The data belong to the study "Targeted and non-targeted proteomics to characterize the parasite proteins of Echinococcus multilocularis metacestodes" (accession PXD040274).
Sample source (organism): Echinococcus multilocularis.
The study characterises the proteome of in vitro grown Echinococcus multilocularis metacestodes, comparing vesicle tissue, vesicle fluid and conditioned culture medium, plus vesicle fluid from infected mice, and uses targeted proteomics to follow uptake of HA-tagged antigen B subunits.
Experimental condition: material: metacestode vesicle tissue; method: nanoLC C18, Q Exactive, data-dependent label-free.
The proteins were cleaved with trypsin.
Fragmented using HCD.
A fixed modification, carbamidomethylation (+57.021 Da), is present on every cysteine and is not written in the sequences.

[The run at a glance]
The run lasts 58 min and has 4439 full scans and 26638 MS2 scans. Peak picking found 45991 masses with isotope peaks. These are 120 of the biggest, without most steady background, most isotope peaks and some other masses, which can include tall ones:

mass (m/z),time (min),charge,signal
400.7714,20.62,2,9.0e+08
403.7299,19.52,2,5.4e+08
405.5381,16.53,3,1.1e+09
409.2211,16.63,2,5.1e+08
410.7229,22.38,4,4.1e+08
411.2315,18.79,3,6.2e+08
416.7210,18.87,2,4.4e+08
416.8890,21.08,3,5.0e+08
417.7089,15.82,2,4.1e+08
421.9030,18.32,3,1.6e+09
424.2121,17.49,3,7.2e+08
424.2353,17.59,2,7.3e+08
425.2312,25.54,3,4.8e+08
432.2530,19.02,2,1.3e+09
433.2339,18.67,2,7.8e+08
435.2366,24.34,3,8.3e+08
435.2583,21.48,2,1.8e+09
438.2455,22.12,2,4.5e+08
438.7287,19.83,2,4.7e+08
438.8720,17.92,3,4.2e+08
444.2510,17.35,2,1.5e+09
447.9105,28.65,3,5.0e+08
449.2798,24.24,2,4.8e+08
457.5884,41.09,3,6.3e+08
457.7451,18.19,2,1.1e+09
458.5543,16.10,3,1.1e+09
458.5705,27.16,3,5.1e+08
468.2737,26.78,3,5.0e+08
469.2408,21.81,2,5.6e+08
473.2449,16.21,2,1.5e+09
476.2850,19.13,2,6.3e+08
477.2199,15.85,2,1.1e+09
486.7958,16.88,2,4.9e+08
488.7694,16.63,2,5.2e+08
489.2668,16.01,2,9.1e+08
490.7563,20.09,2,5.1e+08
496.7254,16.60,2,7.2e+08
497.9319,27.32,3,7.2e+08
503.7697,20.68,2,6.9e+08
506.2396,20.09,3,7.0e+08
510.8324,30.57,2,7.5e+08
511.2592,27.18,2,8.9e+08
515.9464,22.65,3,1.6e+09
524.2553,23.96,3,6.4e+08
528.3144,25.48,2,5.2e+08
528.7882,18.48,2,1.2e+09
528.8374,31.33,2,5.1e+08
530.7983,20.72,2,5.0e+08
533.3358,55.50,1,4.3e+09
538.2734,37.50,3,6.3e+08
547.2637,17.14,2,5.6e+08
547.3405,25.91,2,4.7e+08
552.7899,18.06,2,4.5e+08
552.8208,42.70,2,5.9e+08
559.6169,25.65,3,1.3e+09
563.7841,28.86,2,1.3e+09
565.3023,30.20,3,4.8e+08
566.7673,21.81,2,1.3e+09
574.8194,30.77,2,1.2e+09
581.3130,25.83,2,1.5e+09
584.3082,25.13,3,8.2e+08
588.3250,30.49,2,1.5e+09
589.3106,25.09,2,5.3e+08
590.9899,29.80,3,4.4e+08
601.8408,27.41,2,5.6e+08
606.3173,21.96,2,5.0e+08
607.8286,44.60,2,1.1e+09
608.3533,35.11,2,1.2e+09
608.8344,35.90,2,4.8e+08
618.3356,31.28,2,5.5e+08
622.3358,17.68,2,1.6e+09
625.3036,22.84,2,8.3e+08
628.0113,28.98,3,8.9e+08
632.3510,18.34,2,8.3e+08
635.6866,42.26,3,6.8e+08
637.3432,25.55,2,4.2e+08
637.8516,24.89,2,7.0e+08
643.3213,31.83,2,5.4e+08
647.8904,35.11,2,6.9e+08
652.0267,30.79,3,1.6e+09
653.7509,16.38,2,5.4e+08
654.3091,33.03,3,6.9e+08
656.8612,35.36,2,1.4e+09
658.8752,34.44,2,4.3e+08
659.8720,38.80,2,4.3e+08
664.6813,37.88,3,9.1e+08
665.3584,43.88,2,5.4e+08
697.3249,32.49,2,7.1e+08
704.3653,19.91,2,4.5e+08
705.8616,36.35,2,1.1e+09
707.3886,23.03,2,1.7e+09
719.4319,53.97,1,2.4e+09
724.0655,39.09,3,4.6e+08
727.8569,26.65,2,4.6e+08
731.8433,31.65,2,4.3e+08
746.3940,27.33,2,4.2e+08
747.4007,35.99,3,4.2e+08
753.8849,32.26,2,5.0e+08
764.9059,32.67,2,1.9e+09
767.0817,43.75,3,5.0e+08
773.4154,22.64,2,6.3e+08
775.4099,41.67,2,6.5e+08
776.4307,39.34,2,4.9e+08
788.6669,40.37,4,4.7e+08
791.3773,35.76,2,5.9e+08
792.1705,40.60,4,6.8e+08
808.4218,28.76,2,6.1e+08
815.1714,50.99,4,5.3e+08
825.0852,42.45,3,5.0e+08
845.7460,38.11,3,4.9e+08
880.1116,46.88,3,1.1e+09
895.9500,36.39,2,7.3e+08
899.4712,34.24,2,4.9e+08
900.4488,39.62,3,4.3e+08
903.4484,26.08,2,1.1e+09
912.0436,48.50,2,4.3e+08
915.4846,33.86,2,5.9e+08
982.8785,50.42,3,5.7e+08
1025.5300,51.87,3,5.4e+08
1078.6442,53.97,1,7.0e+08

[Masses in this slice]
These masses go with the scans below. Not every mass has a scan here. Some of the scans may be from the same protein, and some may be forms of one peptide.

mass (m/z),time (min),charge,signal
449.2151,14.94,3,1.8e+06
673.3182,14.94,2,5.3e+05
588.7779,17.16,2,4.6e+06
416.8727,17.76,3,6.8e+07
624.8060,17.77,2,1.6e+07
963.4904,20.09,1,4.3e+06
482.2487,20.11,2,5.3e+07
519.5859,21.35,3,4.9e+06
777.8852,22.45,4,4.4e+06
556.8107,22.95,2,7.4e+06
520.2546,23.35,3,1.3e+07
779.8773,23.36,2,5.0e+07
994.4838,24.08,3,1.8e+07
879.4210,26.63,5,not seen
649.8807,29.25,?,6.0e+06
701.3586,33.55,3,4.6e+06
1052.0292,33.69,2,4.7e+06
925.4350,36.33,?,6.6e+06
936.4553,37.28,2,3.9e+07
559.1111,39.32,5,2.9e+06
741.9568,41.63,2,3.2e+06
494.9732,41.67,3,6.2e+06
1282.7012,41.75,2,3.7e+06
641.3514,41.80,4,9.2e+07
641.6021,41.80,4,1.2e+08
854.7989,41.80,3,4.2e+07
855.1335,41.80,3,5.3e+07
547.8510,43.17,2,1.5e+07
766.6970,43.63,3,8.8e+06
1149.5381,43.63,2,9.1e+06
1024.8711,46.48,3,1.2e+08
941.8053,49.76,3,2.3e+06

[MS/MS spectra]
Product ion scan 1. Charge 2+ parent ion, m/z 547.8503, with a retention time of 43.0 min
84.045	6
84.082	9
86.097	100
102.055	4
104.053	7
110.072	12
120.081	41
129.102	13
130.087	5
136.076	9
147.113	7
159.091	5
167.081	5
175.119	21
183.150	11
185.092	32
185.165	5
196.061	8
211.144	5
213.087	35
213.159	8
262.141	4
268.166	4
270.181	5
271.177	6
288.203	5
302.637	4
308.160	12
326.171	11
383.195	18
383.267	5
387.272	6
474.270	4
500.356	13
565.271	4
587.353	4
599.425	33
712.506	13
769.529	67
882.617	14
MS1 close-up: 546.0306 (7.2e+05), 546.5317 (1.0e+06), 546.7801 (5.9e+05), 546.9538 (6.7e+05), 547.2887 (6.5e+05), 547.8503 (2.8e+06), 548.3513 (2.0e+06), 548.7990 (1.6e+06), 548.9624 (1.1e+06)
Suggested sequence: DPLGIVLVIR (confidence 0.99)
Source protein: Ig-like (EmuJ_000318750, A0A068Y247)
Labelled peaks: 86.097: Imm-L/I, 175.119: y1, 183.150: int PL-CO, 185.092: a2, 185.165: int IV-CO, 211.144: int PL, 213.087: b2, 213.159: int IV, 268.166: int PLG, 270.181: int GIV, 271.177: y2-NH3, 288.203: y2, 308.160: b3-H2O, 326.171: b3, 383.195: b4, 383.267: int LGIV, 387.272: y3, 500.356: y4, 599.425: y5, 712.506: y6, 769.529: y7, 882.617: y8

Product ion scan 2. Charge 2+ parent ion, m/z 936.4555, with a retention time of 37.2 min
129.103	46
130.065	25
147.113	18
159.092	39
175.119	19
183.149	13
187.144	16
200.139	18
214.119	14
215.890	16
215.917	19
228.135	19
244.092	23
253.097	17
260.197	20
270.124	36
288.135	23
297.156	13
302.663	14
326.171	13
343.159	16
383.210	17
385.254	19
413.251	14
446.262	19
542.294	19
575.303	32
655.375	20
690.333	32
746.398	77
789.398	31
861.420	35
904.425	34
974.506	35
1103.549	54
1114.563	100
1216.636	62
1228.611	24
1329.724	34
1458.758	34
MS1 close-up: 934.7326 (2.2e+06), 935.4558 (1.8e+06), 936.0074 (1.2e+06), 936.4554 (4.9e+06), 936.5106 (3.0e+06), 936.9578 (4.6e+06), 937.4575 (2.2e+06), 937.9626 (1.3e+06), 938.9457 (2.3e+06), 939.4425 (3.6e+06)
Suggested sequence: WTLNENPIDVDEGELK (confidence 0.99)
Source protein: Ig-like (EmuJ_000318750, A0A068Y247)
Labelled peaks: 129.103: y1-H2O, 147.113: y1, 159.092: Imm-W, 260.197: y2, 270.124: b2-H2O, 288.135: b2, 326.171: int PID, 383.210: b3-H2O, 446.262: y4, 575.303: y5, 690.333: y6, 789.398: y7, 904.425: y8, 1114.563: y10, 1228.611: y11
Probably co-isolated: KANVEILEIDGVANVMR/2 at m/z 936.01, with 175.119: y1, 200.139: b2, 413.251: b4, 542.294: b5, 655.375: b6, 746.398: y7, 861.420: y8, 974.506: y9, 1103.549: y10, 1216.636: y11, 1329.724: y12, 1458.758: y13

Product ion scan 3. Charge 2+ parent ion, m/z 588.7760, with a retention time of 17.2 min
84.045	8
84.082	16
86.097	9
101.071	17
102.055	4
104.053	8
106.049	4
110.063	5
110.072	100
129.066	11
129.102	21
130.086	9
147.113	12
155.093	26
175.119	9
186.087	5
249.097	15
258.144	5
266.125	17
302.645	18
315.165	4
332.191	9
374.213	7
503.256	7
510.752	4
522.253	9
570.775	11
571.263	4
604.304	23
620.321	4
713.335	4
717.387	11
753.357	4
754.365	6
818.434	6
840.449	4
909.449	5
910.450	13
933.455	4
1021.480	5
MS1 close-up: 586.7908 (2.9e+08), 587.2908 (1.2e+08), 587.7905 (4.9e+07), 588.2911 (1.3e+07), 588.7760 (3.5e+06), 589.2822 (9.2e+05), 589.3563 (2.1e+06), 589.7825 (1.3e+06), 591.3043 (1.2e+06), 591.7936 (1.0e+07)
Suggested sequence: GADDTLTEAQR (confidence 0.99)
Source protein: Protein fam136a (EmuJ_000761700, A0A068Y5I4)
Labelled peaks: 84.045: Imm-E-H2O, 86.097: Imm-L/I, 101.071: a2, 102.055: Imm-E, 129.066: b2, 175.119: y1, 374.213: y3, 503.256: y4, 604.304: y5, 717.387: y6, 818.434: y7, 933.455: y8

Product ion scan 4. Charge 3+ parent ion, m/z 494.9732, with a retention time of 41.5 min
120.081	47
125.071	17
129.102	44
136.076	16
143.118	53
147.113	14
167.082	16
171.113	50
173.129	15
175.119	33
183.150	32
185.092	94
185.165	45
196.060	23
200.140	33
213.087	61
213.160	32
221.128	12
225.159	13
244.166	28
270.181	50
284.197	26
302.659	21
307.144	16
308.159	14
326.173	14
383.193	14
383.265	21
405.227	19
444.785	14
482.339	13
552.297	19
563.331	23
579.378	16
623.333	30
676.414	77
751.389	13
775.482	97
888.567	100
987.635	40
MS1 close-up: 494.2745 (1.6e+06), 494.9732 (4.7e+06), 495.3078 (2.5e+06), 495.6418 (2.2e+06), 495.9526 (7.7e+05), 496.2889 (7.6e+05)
Relative to scan 1, the neutral mass is about 388.21 Da heavier. The peaks in common include that scan's b2, b3 and b4. Moved by the same mass: scan 1's y1 to 563.331 (y4 here), y2 to 676.414 (y5 here), y3 to 775.482 (y6 here), y4 to 888.567 (y7 here), y5 to 987.635 (y8 here).
Suggested sequence: DPLGIVLVIRYPK (confidence 0.99)
Source protein: Ig-like (EmuJ_000318750, A0A068Y247)
Labelled peaks: 129.102: y1-H2O, 136.076: Imm-Y, 143.118: int LG-CO, 147.113: y1, 171.113: int LG, 185.092: a2, 185.165: int IV-CO, 213.087: b2, 213.160: int IV, 244.166: y2, 270.181: int GIV, 284.197: int LGI, 308.159: b3-H2O, 326.173: b3, 383.193: b4, 383.265: int LGIV, 444.785: y7++, 563.331: y4, 579.378: y10++, 676.414: y5, 775.482: y6, 888.567: y7, 987.635: y8

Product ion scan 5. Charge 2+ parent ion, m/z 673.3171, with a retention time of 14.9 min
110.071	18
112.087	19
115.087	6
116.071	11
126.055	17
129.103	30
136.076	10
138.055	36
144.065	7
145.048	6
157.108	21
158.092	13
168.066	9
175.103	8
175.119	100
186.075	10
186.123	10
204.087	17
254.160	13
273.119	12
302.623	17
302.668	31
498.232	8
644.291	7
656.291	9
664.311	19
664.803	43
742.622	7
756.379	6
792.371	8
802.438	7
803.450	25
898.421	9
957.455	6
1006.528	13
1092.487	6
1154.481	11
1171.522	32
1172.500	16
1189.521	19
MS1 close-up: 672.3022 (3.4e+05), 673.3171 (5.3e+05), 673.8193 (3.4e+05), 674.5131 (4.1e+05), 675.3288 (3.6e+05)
Suggested sequence: RPGNEMVNSADR (confidence 0.90)
Source protein: Ubiquitin protein ligase BRE1 (EmuJ_000836300, A0A068YBV6)
Labelled peaks: 112.087: Imm-R-NH3, 157.108: y1-H2O, 158.092: y1-NH3, 175.119: y1, 254.160: b2, 273.119: y2-NH3, 644.291: y6-NH3, 664.311: precursor-H2O++, 664.803: precursor-NH3++, 792.371: y7, 898.421: b8, 1092.487: y10, 1154.481: b11-NH3, 1171.522: b11, 1172.500: y11-NH3, 1189.521: y11

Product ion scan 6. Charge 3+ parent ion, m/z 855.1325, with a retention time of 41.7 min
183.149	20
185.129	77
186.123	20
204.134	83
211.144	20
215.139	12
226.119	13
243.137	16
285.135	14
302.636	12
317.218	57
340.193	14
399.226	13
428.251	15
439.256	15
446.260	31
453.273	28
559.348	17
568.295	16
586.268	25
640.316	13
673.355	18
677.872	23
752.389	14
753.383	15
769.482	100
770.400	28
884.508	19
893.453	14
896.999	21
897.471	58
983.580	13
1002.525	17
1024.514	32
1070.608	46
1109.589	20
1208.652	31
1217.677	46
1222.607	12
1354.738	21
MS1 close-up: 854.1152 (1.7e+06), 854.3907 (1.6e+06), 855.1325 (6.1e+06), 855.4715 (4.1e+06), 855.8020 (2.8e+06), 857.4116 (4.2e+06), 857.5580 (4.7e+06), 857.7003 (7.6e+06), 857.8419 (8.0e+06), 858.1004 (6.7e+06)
Suggested sequence: LAVDNKEPIEVHFSVDPLLEIGK at M+1 (confidence 0.99)
Source protein: Ig-like (EmuJ_000318750, A0A068Y247)
Labelled peaks: 183.149: int PI-CO, 185.129: b2, 186.123: y2-H2O, 204.134: y2, 211.144: int PI, 285.135: int HF, 317.218: y3, 399.226: b4, 428.251: y4-H2O, 439.256: int PIEV, 446.260: y4, 453.273: int PLLE, 559.348: y5, 673.355: b12++, 677.872: y12++, 752.389: b7-H2O, 753.383: b7-NH3, 769.482: y7, 770.400: b7, 884.508: y8, 896.999: y16++, 983.580: y9, 1002.525: b18++, 1070.608: y10, 1109.589: b10, 1208.652: b11, 1217.677: y11, 1354.738: y12

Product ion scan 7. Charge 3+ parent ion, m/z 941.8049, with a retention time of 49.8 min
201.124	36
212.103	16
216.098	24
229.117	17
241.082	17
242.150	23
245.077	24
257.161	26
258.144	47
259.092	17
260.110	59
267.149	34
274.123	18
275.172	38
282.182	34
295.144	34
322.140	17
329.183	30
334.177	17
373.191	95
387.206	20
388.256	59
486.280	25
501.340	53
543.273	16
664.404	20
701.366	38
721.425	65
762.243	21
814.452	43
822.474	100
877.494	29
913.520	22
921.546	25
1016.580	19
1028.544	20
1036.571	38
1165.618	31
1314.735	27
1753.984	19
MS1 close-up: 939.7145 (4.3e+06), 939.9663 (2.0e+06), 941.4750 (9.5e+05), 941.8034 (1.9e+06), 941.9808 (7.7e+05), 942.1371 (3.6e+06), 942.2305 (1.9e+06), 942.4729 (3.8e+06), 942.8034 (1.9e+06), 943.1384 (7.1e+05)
Suggested sequence: VCLISQLVDISGDEEEDVTGYLLQK (confidence 0.99)
Source protein: Ubiquitin protein ligase BRE1 (EmuJ_000836300, A0A068YBV6)
Labelled peaks: 201.124: int IS, 216.098: int SQ, 229.117: int DI, 241.082: int EE-H2O, 242.150: int QL, 245.077: int DE, 257.161: y2-H2O, 258.144: y2-NH3, 259.092: int EE, 260.110: b2, 274.123: int CL, 275.172: y2, 322.140: int TGY, 329.183: int ISQ, 334.177: int GYL, 373.191: b3, 387.206: int CLI, 388.256: y3, 486.280: b4, 501.340: y4, 664.404: y5, 701.366: b6, 721.425: y6, 814.452: b7, 822.474: y7, 913.520: b8, 921.546: y8, 1028.544: b9, 1036.571: y9, 1165.618: y10

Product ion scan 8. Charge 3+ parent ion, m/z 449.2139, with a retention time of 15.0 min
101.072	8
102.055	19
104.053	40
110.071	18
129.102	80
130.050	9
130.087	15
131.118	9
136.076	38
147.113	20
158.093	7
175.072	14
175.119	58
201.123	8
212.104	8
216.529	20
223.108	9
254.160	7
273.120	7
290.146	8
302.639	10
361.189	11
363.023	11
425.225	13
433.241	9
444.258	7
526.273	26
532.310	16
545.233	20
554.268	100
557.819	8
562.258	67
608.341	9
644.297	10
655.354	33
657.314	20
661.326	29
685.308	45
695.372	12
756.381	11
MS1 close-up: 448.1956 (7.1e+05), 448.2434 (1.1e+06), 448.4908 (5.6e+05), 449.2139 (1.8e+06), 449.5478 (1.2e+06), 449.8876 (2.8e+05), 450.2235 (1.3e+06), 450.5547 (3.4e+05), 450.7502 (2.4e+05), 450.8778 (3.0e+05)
Suggested sequence: RPGNEMVNSADR (confidence 0.99)
Source protein: Ubiquitin protein ligase BRE1 (EmuJ_000836300, A0A068YBV6)
Labelled peaks: 102.055: Imm-E, 104.053: Imm-M, 158.093: y1-NH3, 175.119: y1, 254.160: b2, 273.120: y2-NH3, 290.146: y2, 425.225: b4, 526.273: a5, 545.233: y5-NH3, 554.268: b5, 562.258: y5, 644.297: y6-NH3, 657.314: a6, 661.326: y6, 685.308: b6

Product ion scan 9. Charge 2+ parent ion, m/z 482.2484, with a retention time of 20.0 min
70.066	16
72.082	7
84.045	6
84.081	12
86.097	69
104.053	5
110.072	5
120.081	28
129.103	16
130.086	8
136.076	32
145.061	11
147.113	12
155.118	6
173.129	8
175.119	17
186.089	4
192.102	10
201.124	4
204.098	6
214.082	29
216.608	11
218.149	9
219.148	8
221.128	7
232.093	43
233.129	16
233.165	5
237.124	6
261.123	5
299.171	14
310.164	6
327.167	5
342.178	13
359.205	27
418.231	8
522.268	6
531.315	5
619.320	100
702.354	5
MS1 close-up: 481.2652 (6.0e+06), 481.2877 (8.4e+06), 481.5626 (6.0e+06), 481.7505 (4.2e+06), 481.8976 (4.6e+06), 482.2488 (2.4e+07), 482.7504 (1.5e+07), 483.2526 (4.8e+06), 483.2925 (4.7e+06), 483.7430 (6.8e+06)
Suggested sequence: SGSLPYPSR (confidence 0.99)
Source protein: Ig-like (EmuJ_000318750, A0A068Y247)
Labelled peaks: 70.066: Imm-P, 86.097: Imm-L/I, 136.076: Imm-Y, 145.061: b2, 173.129: int SL-CO, 175.119: y1, 201.124: int SL, 204.098: a3, 214.082: b3-H2O, 232.093: b3, 233.129: int PY-CO, 261.123: int PY, 310.164: y5++, 327.167: b4-H2O, 342.178: y3-NH3, 359.205: y3, 522.268: y4, 619.320: y5

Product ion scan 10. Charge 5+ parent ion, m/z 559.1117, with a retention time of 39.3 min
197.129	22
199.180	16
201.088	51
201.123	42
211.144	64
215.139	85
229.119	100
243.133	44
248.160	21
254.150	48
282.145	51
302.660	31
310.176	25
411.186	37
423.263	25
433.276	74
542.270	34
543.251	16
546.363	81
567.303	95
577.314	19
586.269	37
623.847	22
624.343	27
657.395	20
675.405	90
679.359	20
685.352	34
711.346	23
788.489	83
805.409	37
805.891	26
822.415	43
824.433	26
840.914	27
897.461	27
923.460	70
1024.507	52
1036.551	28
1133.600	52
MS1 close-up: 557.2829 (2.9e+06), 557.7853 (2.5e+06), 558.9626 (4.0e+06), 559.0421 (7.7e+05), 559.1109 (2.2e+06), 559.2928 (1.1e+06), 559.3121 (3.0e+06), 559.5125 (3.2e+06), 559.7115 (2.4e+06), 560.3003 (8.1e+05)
Suggested sequence: LAVDNKEPIEVHFSVDPLLEIGKTK (confidence 0.90)
Source protein: Ig-like (EmuJ_000318750, A0A068Y247)
Labelled peaks: 248.160: y2, 433.276: y4, 546.363: y5, 624.343: b6-NH3, 657.395: y6-H2O, 675.405: y6, 788.489: y7, 897.461: b16++

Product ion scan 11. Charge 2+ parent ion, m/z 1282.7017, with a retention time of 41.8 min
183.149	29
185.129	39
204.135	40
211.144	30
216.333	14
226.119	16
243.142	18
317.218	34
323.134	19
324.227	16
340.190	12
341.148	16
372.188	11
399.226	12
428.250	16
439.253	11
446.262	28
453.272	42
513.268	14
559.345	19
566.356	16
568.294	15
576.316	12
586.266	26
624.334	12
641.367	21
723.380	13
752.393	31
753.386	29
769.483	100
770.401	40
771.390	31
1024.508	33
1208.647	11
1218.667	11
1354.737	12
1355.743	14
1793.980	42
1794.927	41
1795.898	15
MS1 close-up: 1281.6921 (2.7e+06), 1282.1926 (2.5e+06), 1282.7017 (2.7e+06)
Suggested sequence: LAVDNKEPIEVHFSVDPLLEIGK at M+2 (confidence 0.99)
Source protein: Ig-like (EmuJ_000318750, A0A068Y247)
Labelled peaks: 183.149: int PI-CO, 185.129: b2, 204.135: y2, 211.144: int PI, 317.218: y3, 324.227: int PLL, 372.188: int NKE, 399.226: b4, 428.250: y4-H2O, 439.253: int PIEV, 446.262: y4, 453.272: int PLLE, 513.268: b5, 559.345: y5, 566.356: int PLLEI, 576.316: int PIEVH, 624.334: b6-NH3, 641.367: b6, 723.380: int PIEVHF, 752.393: b7-H2O, 753.386: b7-NH3, 769.483: y7, 770.401: b7, 1208.647: b11, 1354.737: y12, 1355.743: y12 iso1

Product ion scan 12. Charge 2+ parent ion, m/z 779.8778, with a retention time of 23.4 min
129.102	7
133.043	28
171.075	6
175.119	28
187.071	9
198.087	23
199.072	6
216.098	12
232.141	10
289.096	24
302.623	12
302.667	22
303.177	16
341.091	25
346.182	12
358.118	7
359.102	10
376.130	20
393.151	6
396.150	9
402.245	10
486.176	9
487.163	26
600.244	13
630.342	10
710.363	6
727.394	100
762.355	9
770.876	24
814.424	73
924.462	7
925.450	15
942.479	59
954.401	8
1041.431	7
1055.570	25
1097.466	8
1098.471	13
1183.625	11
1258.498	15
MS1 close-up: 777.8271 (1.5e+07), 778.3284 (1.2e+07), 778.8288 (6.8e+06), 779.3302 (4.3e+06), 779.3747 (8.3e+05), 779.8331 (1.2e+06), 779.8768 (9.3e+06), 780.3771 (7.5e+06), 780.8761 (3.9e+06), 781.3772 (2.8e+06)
Suggested sequence: QSCQLQSPPMVQR (confidence 0.99)
Source protein: Ig-like (EmuJ_000318750, A0A068Y247)
Labelled peaks: 133.043: Imm-C(cam), 175.119: y1, 198.087: b2-H2O, 199.072: b2-NH3, 216.098: b2, 289.096: int CQ, 303.177: y2, 358.118: b3-H2O, 359.102: b3-NH3, 376.130: b3, 402.245: y3, 486.176: b4-H2O, 487.163: b4-NH3, 600.244: b5-NH3, 630.342: y5, 710.363: y6-NH3, 727.394: y6, 770.876: precursor-H2O++, 814.424: y7, 924.462: y8-H2O, 925.450: y8-NH3, 942.479: y8, 1055.570: y9, 1183.625: y10

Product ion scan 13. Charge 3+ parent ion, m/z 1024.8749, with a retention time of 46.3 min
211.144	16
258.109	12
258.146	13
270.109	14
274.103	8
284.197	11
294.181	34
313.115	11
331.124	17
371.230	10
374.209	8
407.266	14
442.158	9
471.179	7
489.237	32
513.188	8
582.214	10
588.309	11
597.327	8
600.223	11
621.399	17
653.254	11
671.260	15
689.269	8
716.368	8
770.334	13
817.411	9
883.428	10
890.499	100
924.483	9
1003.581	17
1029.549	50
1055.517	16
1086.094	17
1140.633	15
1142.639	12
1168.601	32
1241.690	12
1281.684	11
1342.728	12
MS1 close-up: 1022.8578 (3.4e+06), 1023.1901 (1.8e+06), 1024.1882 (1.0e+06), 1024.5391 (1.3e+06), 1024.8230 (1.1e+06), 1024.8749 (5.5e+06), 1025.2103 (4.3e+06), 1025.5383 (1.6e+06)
Suggested sequence: AEGTGDSAVLLPIYDVQTTHIPGDTLLFK at M+1 (confidence 0.99)
Source protein: Ig-like (EmuJ_000318750, A0A068Y247)
Labelled peaks: 211.144: int LP, 258.109: b3, 258.146: int SAV, 270.109: int PGD, 274.103: int TGD, 284.197: int AVL, 294.181: y2, 331.124: int GTGD, 371.230: int SAVL, 374.209: int PIY, 407.266: y3, 489.237: int PIYD, 513.188: b6-H2O, 597.327: int PGDTLL, 600.223: b7-H2O, 621.399: y5, 671.260: b8-H2O, 689.269: b8, 770.334: b9-H2O, 890.499: y8, 924.483: y16++, 1003.581: y9, 1029.549: y18++, 1086.094: y19++, 1140.633: y10, 1142.639: y20++, 1168.601: b23++, 1241.690: y11, 1342.728: y12

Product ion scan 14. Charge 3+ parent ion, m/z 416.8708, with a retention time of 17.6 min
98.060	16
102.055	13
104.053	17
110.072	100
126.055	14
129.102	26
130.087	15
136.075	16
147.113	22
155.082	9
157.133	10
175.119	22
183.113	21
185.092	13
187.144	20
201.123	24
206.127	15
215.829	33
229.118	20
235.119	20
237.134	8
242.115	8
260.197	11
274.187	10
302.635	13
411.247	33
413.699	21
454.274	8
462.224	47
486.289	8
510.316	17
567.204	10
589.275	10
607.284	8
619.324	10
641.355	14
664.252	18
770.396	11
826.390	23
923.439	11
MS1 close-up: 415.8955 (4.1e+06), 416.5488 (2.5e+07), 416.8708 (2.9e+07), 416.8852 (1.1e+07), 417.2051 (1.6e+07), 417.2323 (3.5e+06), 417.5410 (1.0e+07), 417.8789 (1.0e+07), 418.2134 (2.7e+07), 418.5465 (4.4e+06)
Suggested sequence: IDPPPCDGHIK (confidence 0.99)
Source protein: Ig-like (EmuJ_000318750, A0A068Y247)
Labelled peaks: 110.072: Imm-H, 129.102: y1-H2O, 130.087: y1-NH3, 147.113: y1, 201.123: a2, 229.118: b2, 260.197: y2, 413.699: y7++, 454.274: y4, 462.224: y8++, 664.252: int PPCDGH, 826.390: y7, 923.439: y8

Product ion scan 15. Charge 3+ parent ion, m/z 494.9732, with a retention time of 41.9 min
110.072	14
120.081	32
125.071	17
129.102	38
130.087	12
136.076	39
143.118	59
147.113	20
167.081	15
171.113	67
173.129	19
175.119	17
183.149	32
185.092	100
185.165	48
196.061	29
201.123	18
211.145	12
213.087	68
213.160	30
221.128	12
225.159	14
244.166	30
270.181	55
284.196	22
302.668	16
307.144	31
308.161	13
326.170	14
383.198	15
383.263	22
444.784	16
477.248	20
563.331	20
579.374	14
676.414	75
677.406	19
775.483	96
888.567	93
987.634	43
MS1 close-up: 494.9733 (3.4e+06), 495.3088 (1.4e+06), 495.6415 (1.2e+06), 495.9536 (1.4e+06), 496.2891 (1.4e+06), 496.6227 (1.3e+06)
The same precursor as scan 4 and at about the same time. Shared peaks include scan 4's y2, y4, y5, y6, y7, y7++, y8 and y10++.
Suggested sequence: DPLGIVLVIRYPK (confidence 0.99)
Source protein: Ig-like (EmuJ_000318750, A0A068Y247)
Labelled peaks: 129.102: y1-H2O, 130.087: y1-NH3, 136.076: Imm-Y, 143.118: int LG-CO, 147.113: y1, 171.113: int LG, 183.149: int PL-CO, 185.092: a2, 185.165: int IV-CO, 211.145: int PL, 213.087: b2, 213.160: int IV, 244.166: y2, 270.181: int GIV, 284.196: int LGI, 308.161: b3-H2O, 326.170: b3, 383.263: int LGIV, 444.784: y7++, 563.331: y4, 579.374: y10++, 676.414: y5, 775.483: y6, 888.567: y7, 987.634: y8

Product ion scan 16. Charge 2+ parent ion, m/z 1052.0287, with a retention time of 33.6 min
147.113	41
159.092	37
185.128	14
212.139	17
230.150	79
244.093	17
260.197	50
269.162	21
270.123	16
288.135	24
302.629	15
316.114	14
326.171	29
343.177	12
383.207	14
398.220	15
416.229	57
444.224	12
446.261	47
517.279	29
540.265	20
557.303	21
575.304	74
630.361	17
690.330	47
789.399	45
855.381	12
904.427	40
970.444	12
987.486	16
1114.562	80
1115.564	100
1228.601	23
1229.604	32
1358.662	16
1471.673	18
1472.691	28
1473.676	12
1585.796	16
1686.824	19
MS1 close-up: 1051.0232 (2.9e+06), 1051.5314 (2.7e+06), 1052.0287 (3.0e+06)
Suggested sequence: TKWTLNENPIDVDEGELK at M+2 (confidence 0.99)
Source protein: Ig-like (EmuJ_000318750, A0A068Y247)
Labelled peaks: 147.113: y1, 159.092: Imm-W, 212.139: b2-H2O, 230.150: b2, 244.093: int NE, 260.197: y2, 270.123: int WT-H2O, 288.135: int WT, 316.114: int EGE, 326.171: int PID, 398.220: b3-H2O, 416.229: b3, 446.261: y4, 517.279: b4, 540.265: int PIDVD, 575.304: y5, 630.361: b5, 690.330: y6, 789.399: y7, 904.427: y8, 987.486: b8, 1114.562: y10, 1115.564: y10 iso1, 1228.601: y11, 1229.604: y11 iso1

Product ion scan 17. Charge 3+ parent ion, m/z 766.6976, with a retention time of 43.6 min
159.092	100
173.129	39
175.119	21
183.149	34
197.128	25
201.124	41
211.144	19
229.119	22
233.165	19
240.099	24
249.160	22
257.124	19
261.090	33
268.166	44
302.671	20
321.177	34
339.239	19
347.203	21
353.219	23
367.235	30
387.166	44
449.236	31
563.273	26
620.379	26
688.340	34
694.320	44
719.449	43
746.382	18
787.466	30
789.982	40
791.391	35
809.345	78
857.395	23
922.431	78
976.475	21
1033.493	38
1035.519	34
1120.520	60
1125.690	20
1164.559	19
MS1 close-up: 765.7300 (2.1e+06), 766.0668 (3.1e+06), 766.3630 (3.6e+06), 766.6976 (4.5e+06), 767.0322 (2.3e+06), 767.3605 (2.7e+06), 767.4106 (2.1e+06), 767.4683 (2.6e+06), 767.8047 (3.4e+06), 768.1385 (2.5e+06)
Suggested sequence: QQFIGNWQMEILDMNGASSK at M+1 (confidence 0.99)
Source protein: Ig-like (EmuJ_000318750, A0A068Y247)
Labelled peaks: 159.092: Imm-W, 201.124: int LD-CO, 229.119: int LD, 240.099: b2-NH3, 257.124: b2, 261.090: int ME, 321.177: y3, 387.166: b3-NH3, 449.236: y5, 563.273: y6, 688.340: b6, 694.320: y7, 809.345: y8, 857.395: b7-NH3, 922.431: y9, 1035.519: y10, 1164.559: y11

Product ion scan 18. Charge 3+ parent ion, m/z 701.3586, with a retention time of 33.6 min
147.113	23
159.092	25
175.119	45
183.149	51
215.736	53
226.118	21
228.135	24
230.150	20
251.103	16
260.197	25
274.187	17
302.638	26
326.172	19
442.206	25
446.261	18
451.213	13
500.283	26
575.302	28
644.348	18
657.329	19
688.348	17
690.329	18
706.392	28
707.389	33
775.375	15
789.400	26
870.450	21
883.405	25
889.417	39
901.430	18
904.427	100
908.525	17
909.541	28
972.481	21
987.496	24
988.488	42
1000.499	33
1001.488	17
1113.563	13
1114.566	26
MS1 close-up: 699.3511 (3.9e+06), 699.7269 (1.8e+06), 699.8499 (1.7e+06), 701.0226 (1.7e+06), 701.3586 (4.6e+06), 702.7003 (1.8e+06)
Suggested sequence: TKWTLNENPIDVDEGELK at M+1 (confidence 0.85); something unlisted (confidence 0.15)
Source protein: Ig-like (EmuJ_000318750, A0A068Y247)
Labelled peaks: 147.113: y1, 159.092: Imm-W, 230.150: b2, 260.197: y2, 326.172: int PID, 446.261: y4, 575.302: y5, 690.329: y6, 789.400: y7, 904.427: y8, 987.496: b8, 1000.499: y17++, 1114.566: y10
Probably co-isolated: RHYDELSVIVNSGMPEVR/3 at m/z 701.02, with 175.119: y1, 274.187: y2, 500.283: y4, 688.348: y6, 775.375: y7, 889.417: y8, 988.488: y9, 1113.563: b9

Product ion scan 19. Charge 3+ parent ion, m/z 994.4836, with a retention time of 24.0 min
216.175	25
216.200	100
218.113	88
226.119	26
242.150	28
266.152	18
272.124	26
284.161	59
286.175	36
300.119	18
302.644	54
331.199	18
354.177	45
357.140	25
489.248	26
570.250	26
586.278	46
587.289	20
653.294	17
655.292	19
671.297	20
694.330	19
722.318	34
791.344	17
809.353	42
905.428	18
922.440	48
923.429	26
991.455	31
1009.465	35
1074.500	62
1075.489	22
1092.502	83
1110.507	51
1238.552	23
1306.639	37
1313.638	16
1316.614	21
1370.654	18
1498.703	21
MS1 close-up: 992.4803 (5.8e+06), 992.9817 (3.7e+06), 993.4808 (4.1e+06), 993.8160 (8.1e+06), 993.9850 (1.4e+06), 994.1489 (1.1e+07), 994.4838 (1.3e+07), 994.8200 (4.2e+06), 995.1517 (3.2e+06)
Suggested sequence: AAEAQNHSLSTPVSPSGDTKPQQSETIQA at M+2 (confidence 0.90)
Source protein: Ig-like (EmuJ_000318750, A0A068Y247)
Labelled peaks: 218.113: y2, 226.119: int PQ, 242.150: int IQ, 266.152: int PVS-H2O, 272.124: b3, 284.161: int PVS, 331.199: y3, 354.177: int PQQ, 357.140: int PSGD, 570.250: int PQQSE, 671.297: int PQQSET, 694.330: a7, 722.318: b7, 791.344: b8-H2O, 809.353: b8, 922.440: b9, 991.455: b10-H2O, 1009.465: b10, 1092.502: b11-H2O, 1110.507: b11, 1306.639: b13, 1316.614: b26-NH3++

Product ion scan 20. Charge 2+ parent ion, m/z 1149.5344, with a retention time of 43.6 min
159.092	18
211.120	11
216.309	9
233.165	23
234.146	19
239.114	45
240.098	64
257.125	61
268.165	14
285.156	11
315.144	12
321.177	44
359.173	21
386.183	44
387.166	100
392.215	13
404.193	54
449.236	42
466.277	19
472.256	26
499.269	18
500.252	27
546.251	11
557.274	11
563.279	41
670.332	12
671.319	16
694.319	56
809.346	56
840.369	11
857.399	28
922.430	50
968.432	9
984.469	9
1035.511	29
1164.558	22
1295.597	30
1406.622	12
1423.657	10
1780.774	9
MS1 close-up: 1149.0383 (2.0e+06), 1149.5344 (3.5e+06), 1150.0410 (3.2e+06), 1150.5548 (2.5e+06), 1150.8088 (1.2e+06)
Suggested sequence: QQFIGNWQMEILDMNGASSK at M+1 (confidence 0.99)
Source protein: Ig-like (EmuJ_000318750, A0A068Y247)
Labelled peaks: 159.092: Imm-W, 234.146: y2, 239.114: b2-H2O, 240.098: b2-NH3, 257.125: b2, 285.156: int IGN, 315.144: int WQ, 321.177: y3, 386.183: b3-H2O, 387.166: b3-NH3, 392.215: y4, 404.193: b3, 449.236: y5, 499.269: b4-H2O, 500.252: b4-NH3, 546.251: y6-NH3, 557.274: b5-NH3, 563.279: y6, 670.332: b6-H2O, 671.319: b6-NH3, 694.319: y7, 809.346: y8, 857.399: b7-NH3, 922.430: y9, 984.469: b8-H2O, 1035.511: y10, 1164.558: y11, 1295.597: y12, 1406.622: y13-NH3, 1423.657: y13

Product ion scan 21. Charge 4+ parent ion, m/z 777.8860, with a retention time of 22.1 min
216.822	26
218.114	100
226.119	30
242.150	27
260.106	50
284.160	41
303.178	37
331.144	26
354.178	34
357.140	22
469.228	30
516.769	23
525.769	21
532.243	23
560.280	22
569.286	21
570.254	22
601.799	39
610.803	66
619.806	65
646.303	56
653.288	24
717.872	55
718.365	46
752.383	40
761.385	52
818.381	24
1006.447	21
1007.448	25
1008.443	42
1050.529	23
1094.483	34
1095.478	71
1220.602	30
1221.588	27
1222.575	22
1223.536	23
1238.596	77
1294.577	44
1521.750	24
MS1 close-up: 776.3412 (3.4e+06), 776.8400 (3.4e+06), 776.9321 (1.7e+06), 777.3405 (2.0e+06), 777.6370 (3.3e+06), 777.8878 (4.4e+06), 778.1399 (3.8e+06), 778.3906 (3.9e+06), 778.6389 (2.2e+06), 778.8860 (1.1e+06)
Suggested sequence: KAAEAQNHSLSTPVSPSGDTKPQQSETIQA at M+1 (confidence 0.55); something unlisted (confidence 0.45)
Source protein: Ig-like (EmuJ_000318750, A0A068Y247), if the peptide is right
Labelled peaks: 218.114: y2, 226.119: int PQ, 242.150: int IQ, 284.160: int PVS, 354.178: int PQQ, 357.140: int PSGD, 469.228: b9++, 516.769: b10-H2O++, 525.769: b10++, 560.280: b11-H2O++, 569.286: b11++, 570.254: int PQQSE, 610.803: b12-H2O++, 619.806: b12++, 717.872: b14++, 752.383: b15-H2O++, 761.385: b15++, 1050.529: b10, 1220.602: b12-H2O, 1221.588: b12-NH3, 1238.596: b12, 1521.750: b15

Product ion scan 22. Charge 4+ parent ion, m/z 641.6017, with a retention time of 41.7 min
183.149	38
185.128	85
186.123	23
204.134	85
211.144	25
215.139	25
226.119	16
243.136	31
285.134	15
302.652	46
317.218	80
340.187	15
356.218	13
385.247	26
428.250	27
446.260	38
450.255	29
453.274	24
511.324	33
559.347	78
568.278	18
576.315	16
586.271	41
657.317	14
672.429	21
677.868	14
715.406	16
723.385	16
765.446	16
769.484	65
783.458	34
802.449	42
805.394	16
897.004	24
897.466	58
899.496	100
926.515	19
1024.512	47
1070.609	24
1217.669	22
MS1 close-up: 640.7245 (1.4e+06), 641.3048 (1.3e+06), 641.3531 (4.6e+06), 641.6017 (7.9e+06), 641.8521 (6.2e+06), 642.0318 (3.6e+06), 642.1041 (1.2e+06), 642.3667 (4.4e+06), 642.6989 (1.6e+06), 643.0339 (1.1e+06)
Suggested sequence: LAVDNKEPIEVHFSVDPLLEIGK at M+1 (confidence 0.99)
Source protein: Ig-like (EmuJ_000318750, A0A068Y247)
Labelled peaks: 183.149: int PI-CO, 185.128: b2, 186.123: y2-H2O, 204.134: y2, 211.144: int PI, 285.134: int HF, 317.218: y3, 340.187: int EPI, 356.218: int LLE, 385.247: y7++, 428.250: y4-H2O, 446.260: y4, 453.274: int PLLE, 559.347: y5, 576.315: int PIEVH, 672.429: y6, 677.868: y12++, 723.385: int PIEVHF, 769.484: y7, 897.004: y16++, 897.466: b16++, 1070.609: y10, 1217.669: y11

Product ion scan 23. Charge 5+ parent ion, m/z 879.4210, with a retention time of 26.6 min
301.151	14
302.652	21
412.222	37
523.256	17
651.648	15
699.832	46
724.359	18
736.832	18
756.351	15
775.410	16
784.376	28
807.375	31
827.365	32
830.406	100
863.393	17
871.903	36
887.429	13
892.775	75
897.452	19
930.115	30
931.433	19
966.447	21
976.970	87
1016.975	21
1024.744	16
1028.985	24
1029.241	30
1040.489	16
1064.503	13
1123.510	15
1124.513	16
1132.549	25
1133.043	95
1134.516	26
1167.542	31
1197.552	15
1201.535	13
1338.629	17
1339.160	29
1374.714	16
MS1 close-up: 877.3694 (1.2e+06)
Suggested sequence: FMGSQGIHSQQAEAIEPGKEPSQPIETNPEEEQGSRPVDR at M+3 (confidence 0.60); something unlisted (confidence 0.40)
Source protein: Ubiquitin protein ligase BRE1 (EmuJ_000836300, A0A068YBV6), if the peptide is right
Labelled peaks: 651.648: y17+++, 699.832: y12++, 736.832: b14++, 784.376: b15-H2O++, 807.375: y14++, 863.393: y15-NH3++, 871.903: y15++, 892.775: y24+++, 897.452: y8-NH3, 976.970: y17++, 1124.513: y20-NH3++, 1133.043: y20++, 1197.552: y21++, 1201.535: b11, 1338.629: y24++

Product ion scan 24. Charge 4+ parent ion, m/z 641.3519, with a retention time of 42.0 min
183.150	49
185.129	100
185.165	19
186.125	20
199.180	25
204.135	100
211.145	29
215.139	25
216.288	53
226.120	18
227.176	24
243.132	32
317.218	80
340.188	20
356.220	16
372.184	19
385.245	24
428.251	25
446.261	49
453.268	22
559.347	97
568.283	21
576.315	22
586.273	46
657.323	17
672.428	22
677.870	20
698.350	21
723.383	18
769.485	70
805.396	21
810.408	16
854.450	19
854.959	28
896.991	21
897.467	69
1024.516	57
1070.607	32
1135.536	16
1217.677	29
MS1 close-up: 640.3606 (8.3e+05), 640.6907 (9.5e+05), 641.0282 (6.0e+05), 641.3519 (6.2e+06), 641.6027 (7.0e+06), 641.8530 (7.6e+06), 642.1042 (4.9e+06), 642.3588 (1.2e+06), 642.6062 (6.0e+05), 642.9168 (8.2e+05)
Relative to scan 10, the neutral mass is about 229.14 Da lighter. Recurring here: scan 10's b16++. Shifted by that mass: scan 10's y4 to 204.135 (y2 here), y5 to 317.218 (y3 here), y6 to 446.261 (y4 here), y7 to 559.347 (y5 here).
Suggested sequence: LAVDNKEPIEVHFSVDPLLEIGK (confidence 0.99)
Source protein: Ig-like (EmuJ_000318750, A0A068Y247)
Labelled peaks: 183.150: int PI-CO, 185.129: b2, 186.125: y2-H2O, 199.180: int LL-CO, 204.135: y2, 211.145: int PI, 215.139: int IE-CO, 227.176: int LL, 243.132: int IE, 317.218: y3, 340.188: int EPI, 356.220: int LLE, 385.245: y7++, 428.251: y4-H2O, 446.261: y4, 453.268: int PLLE, 559.347: y5, 576.315: int PIEVH, 672.428: y6, 677.870: y12++, 723.383: int PIEVHF, 769.485: y7, 896.991: y16++, 897.467: b16++, 1070.607: y10, 1217.677: y11

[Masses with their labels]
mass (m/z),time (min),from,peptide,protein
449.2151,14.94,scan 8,RPGNEMVNSADR,Ubiquitin protein ligase BRE1 (A0A068YBV6)
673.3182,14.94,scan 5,RPGNEMVNSADR,Ubiquitin protein ligase BRE1 (A0A068YBV6)
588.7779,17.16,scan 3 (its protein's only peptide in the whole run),GADDTLTEAQR,Protein fam136a (A0A068Y5I4) (rests on one peptide)
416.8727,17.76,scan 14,IDPPPCDGHIK,Ig-like (A0A068Y247)
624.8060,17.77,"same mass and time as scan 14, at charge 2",IDPPPCDGHIK,Ig-like (A0A068Y247)
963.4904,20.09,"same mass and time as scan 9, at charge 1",SGSLPYPSR,Ig-like (A0A068Y247)
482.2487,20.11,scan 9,SGSLPYPSR,Ig-like (A0A068Y247)
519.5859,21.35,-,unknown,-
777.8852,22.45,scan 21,KAAEAQNHSLSTPVSPSGDTKPQQSETIQA at M+1 (uncertain),"Ig-like (A0A068Y247), if the peptide is right"
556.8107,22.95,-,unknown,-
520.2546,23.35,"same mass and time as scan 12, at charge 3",QSCQLQSPPMVQR,Ig-like (A0A068Y247)
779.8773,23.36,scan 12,QSCQLQSPPMVQR,Ig-like (A0A068Y247)
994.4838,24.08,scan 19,AAEAQNHSLSTPVSPSGDTKPQQSETIQA at M+2,Ig-like (A0A068Y247)
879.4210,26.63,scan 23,FMGSQGIHSQQAEAIEPGKEPSQPIETNPEEEQGSRPVDR at M+3 (uncertain),"Ubiquitin protein ligase BRE1 (A0A068YBV6), if the peptide is right"
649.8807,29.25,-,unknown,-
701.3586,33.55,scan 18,TKWTLNENPIDVDEGELK at M+1,Ig-like (A0A068Y247)
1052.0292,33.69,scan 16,TKWTLNENPIDVDEGELK at M+2,Ig-like (A0A068Y247)
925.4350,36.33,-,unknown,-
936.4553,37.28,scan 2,WTLNENPIDVDEGELK,Ig-like (A0A068Y247)
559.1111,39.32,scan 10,LAVDNKEPIEVHFSVDPLLEIGKTK,Ig-like (A0A068Y247)
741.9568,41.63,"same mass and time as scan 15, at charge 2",DPLGIVLVIRYPK,Ig-like (A0A068Y247)
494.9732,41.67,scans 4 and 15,DPLGIVLVIRYPK,Ig-like (A0A068Y247)
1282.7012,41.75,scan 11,LAVDNKEPIEVHFSVDPLLEIGK at M+2,Ig-like (A0A068Y247)
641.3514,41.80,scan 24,LAVDNKEPIEVHFSVDPLLEIGK,Ig-like (A0A068Y247)
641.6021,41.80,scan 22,LAVDNKEPIEVHFSVDPLLEIGK at M+1,Ig-like (A0A068Y247)
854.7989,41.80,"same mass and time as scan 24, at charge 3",LAVDNKEPIEVHFSVDPLLEIGK,Ig-like (A0A068Y247)
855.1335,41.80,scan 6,LAVDNKEPIEVHFSVDPLLEIGK at M+1,Ig-like (A0A068Y247)
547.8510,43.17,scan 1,DPLGIVLVIR,Ig-like (A0A068Y247)
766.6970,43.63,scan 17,QQFIGNWQMEILDMNGASSK at M+1,Ig-like (A0A068Y247)
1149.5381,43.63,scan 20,QQFIGNWQMEILDMNGASSK at M+1,Ig-like (A0A068Y247)
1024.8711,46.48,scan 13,AEGTGDSAVLLPIYDVQTTHIPGDTLLFK at M+1,Ig-like (A0A068Y247)
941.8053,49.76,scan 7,VCLISQLVDISGDEEEDVTGYLLQK,Ubiquitin protein ligase BRE1 (A0A068YBV6)

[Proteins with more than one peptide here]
- Scans 1, 2, 4, 6, 9, 10, 11, 12, 13, 14, 15, 16, 17, 18, 19, 20, 22 and 24: 12 peptides of Ig-like (EmuJ_000318750, A0A068Y247). These scans cover residues 17-27, 43-83, 91-136, 155-163, 169-197 and 265-293 of its 293 residues. Scan 21 may belong here too.
- Scans 5, 7 and 8: 2 peptides of Ubiquitin protein ligase BRE1 (EmuJ_000836300, A0A068YBV6). These scans cover residues 92-103 and 728-752 of its 858 residues. Scan 23 may belong here too.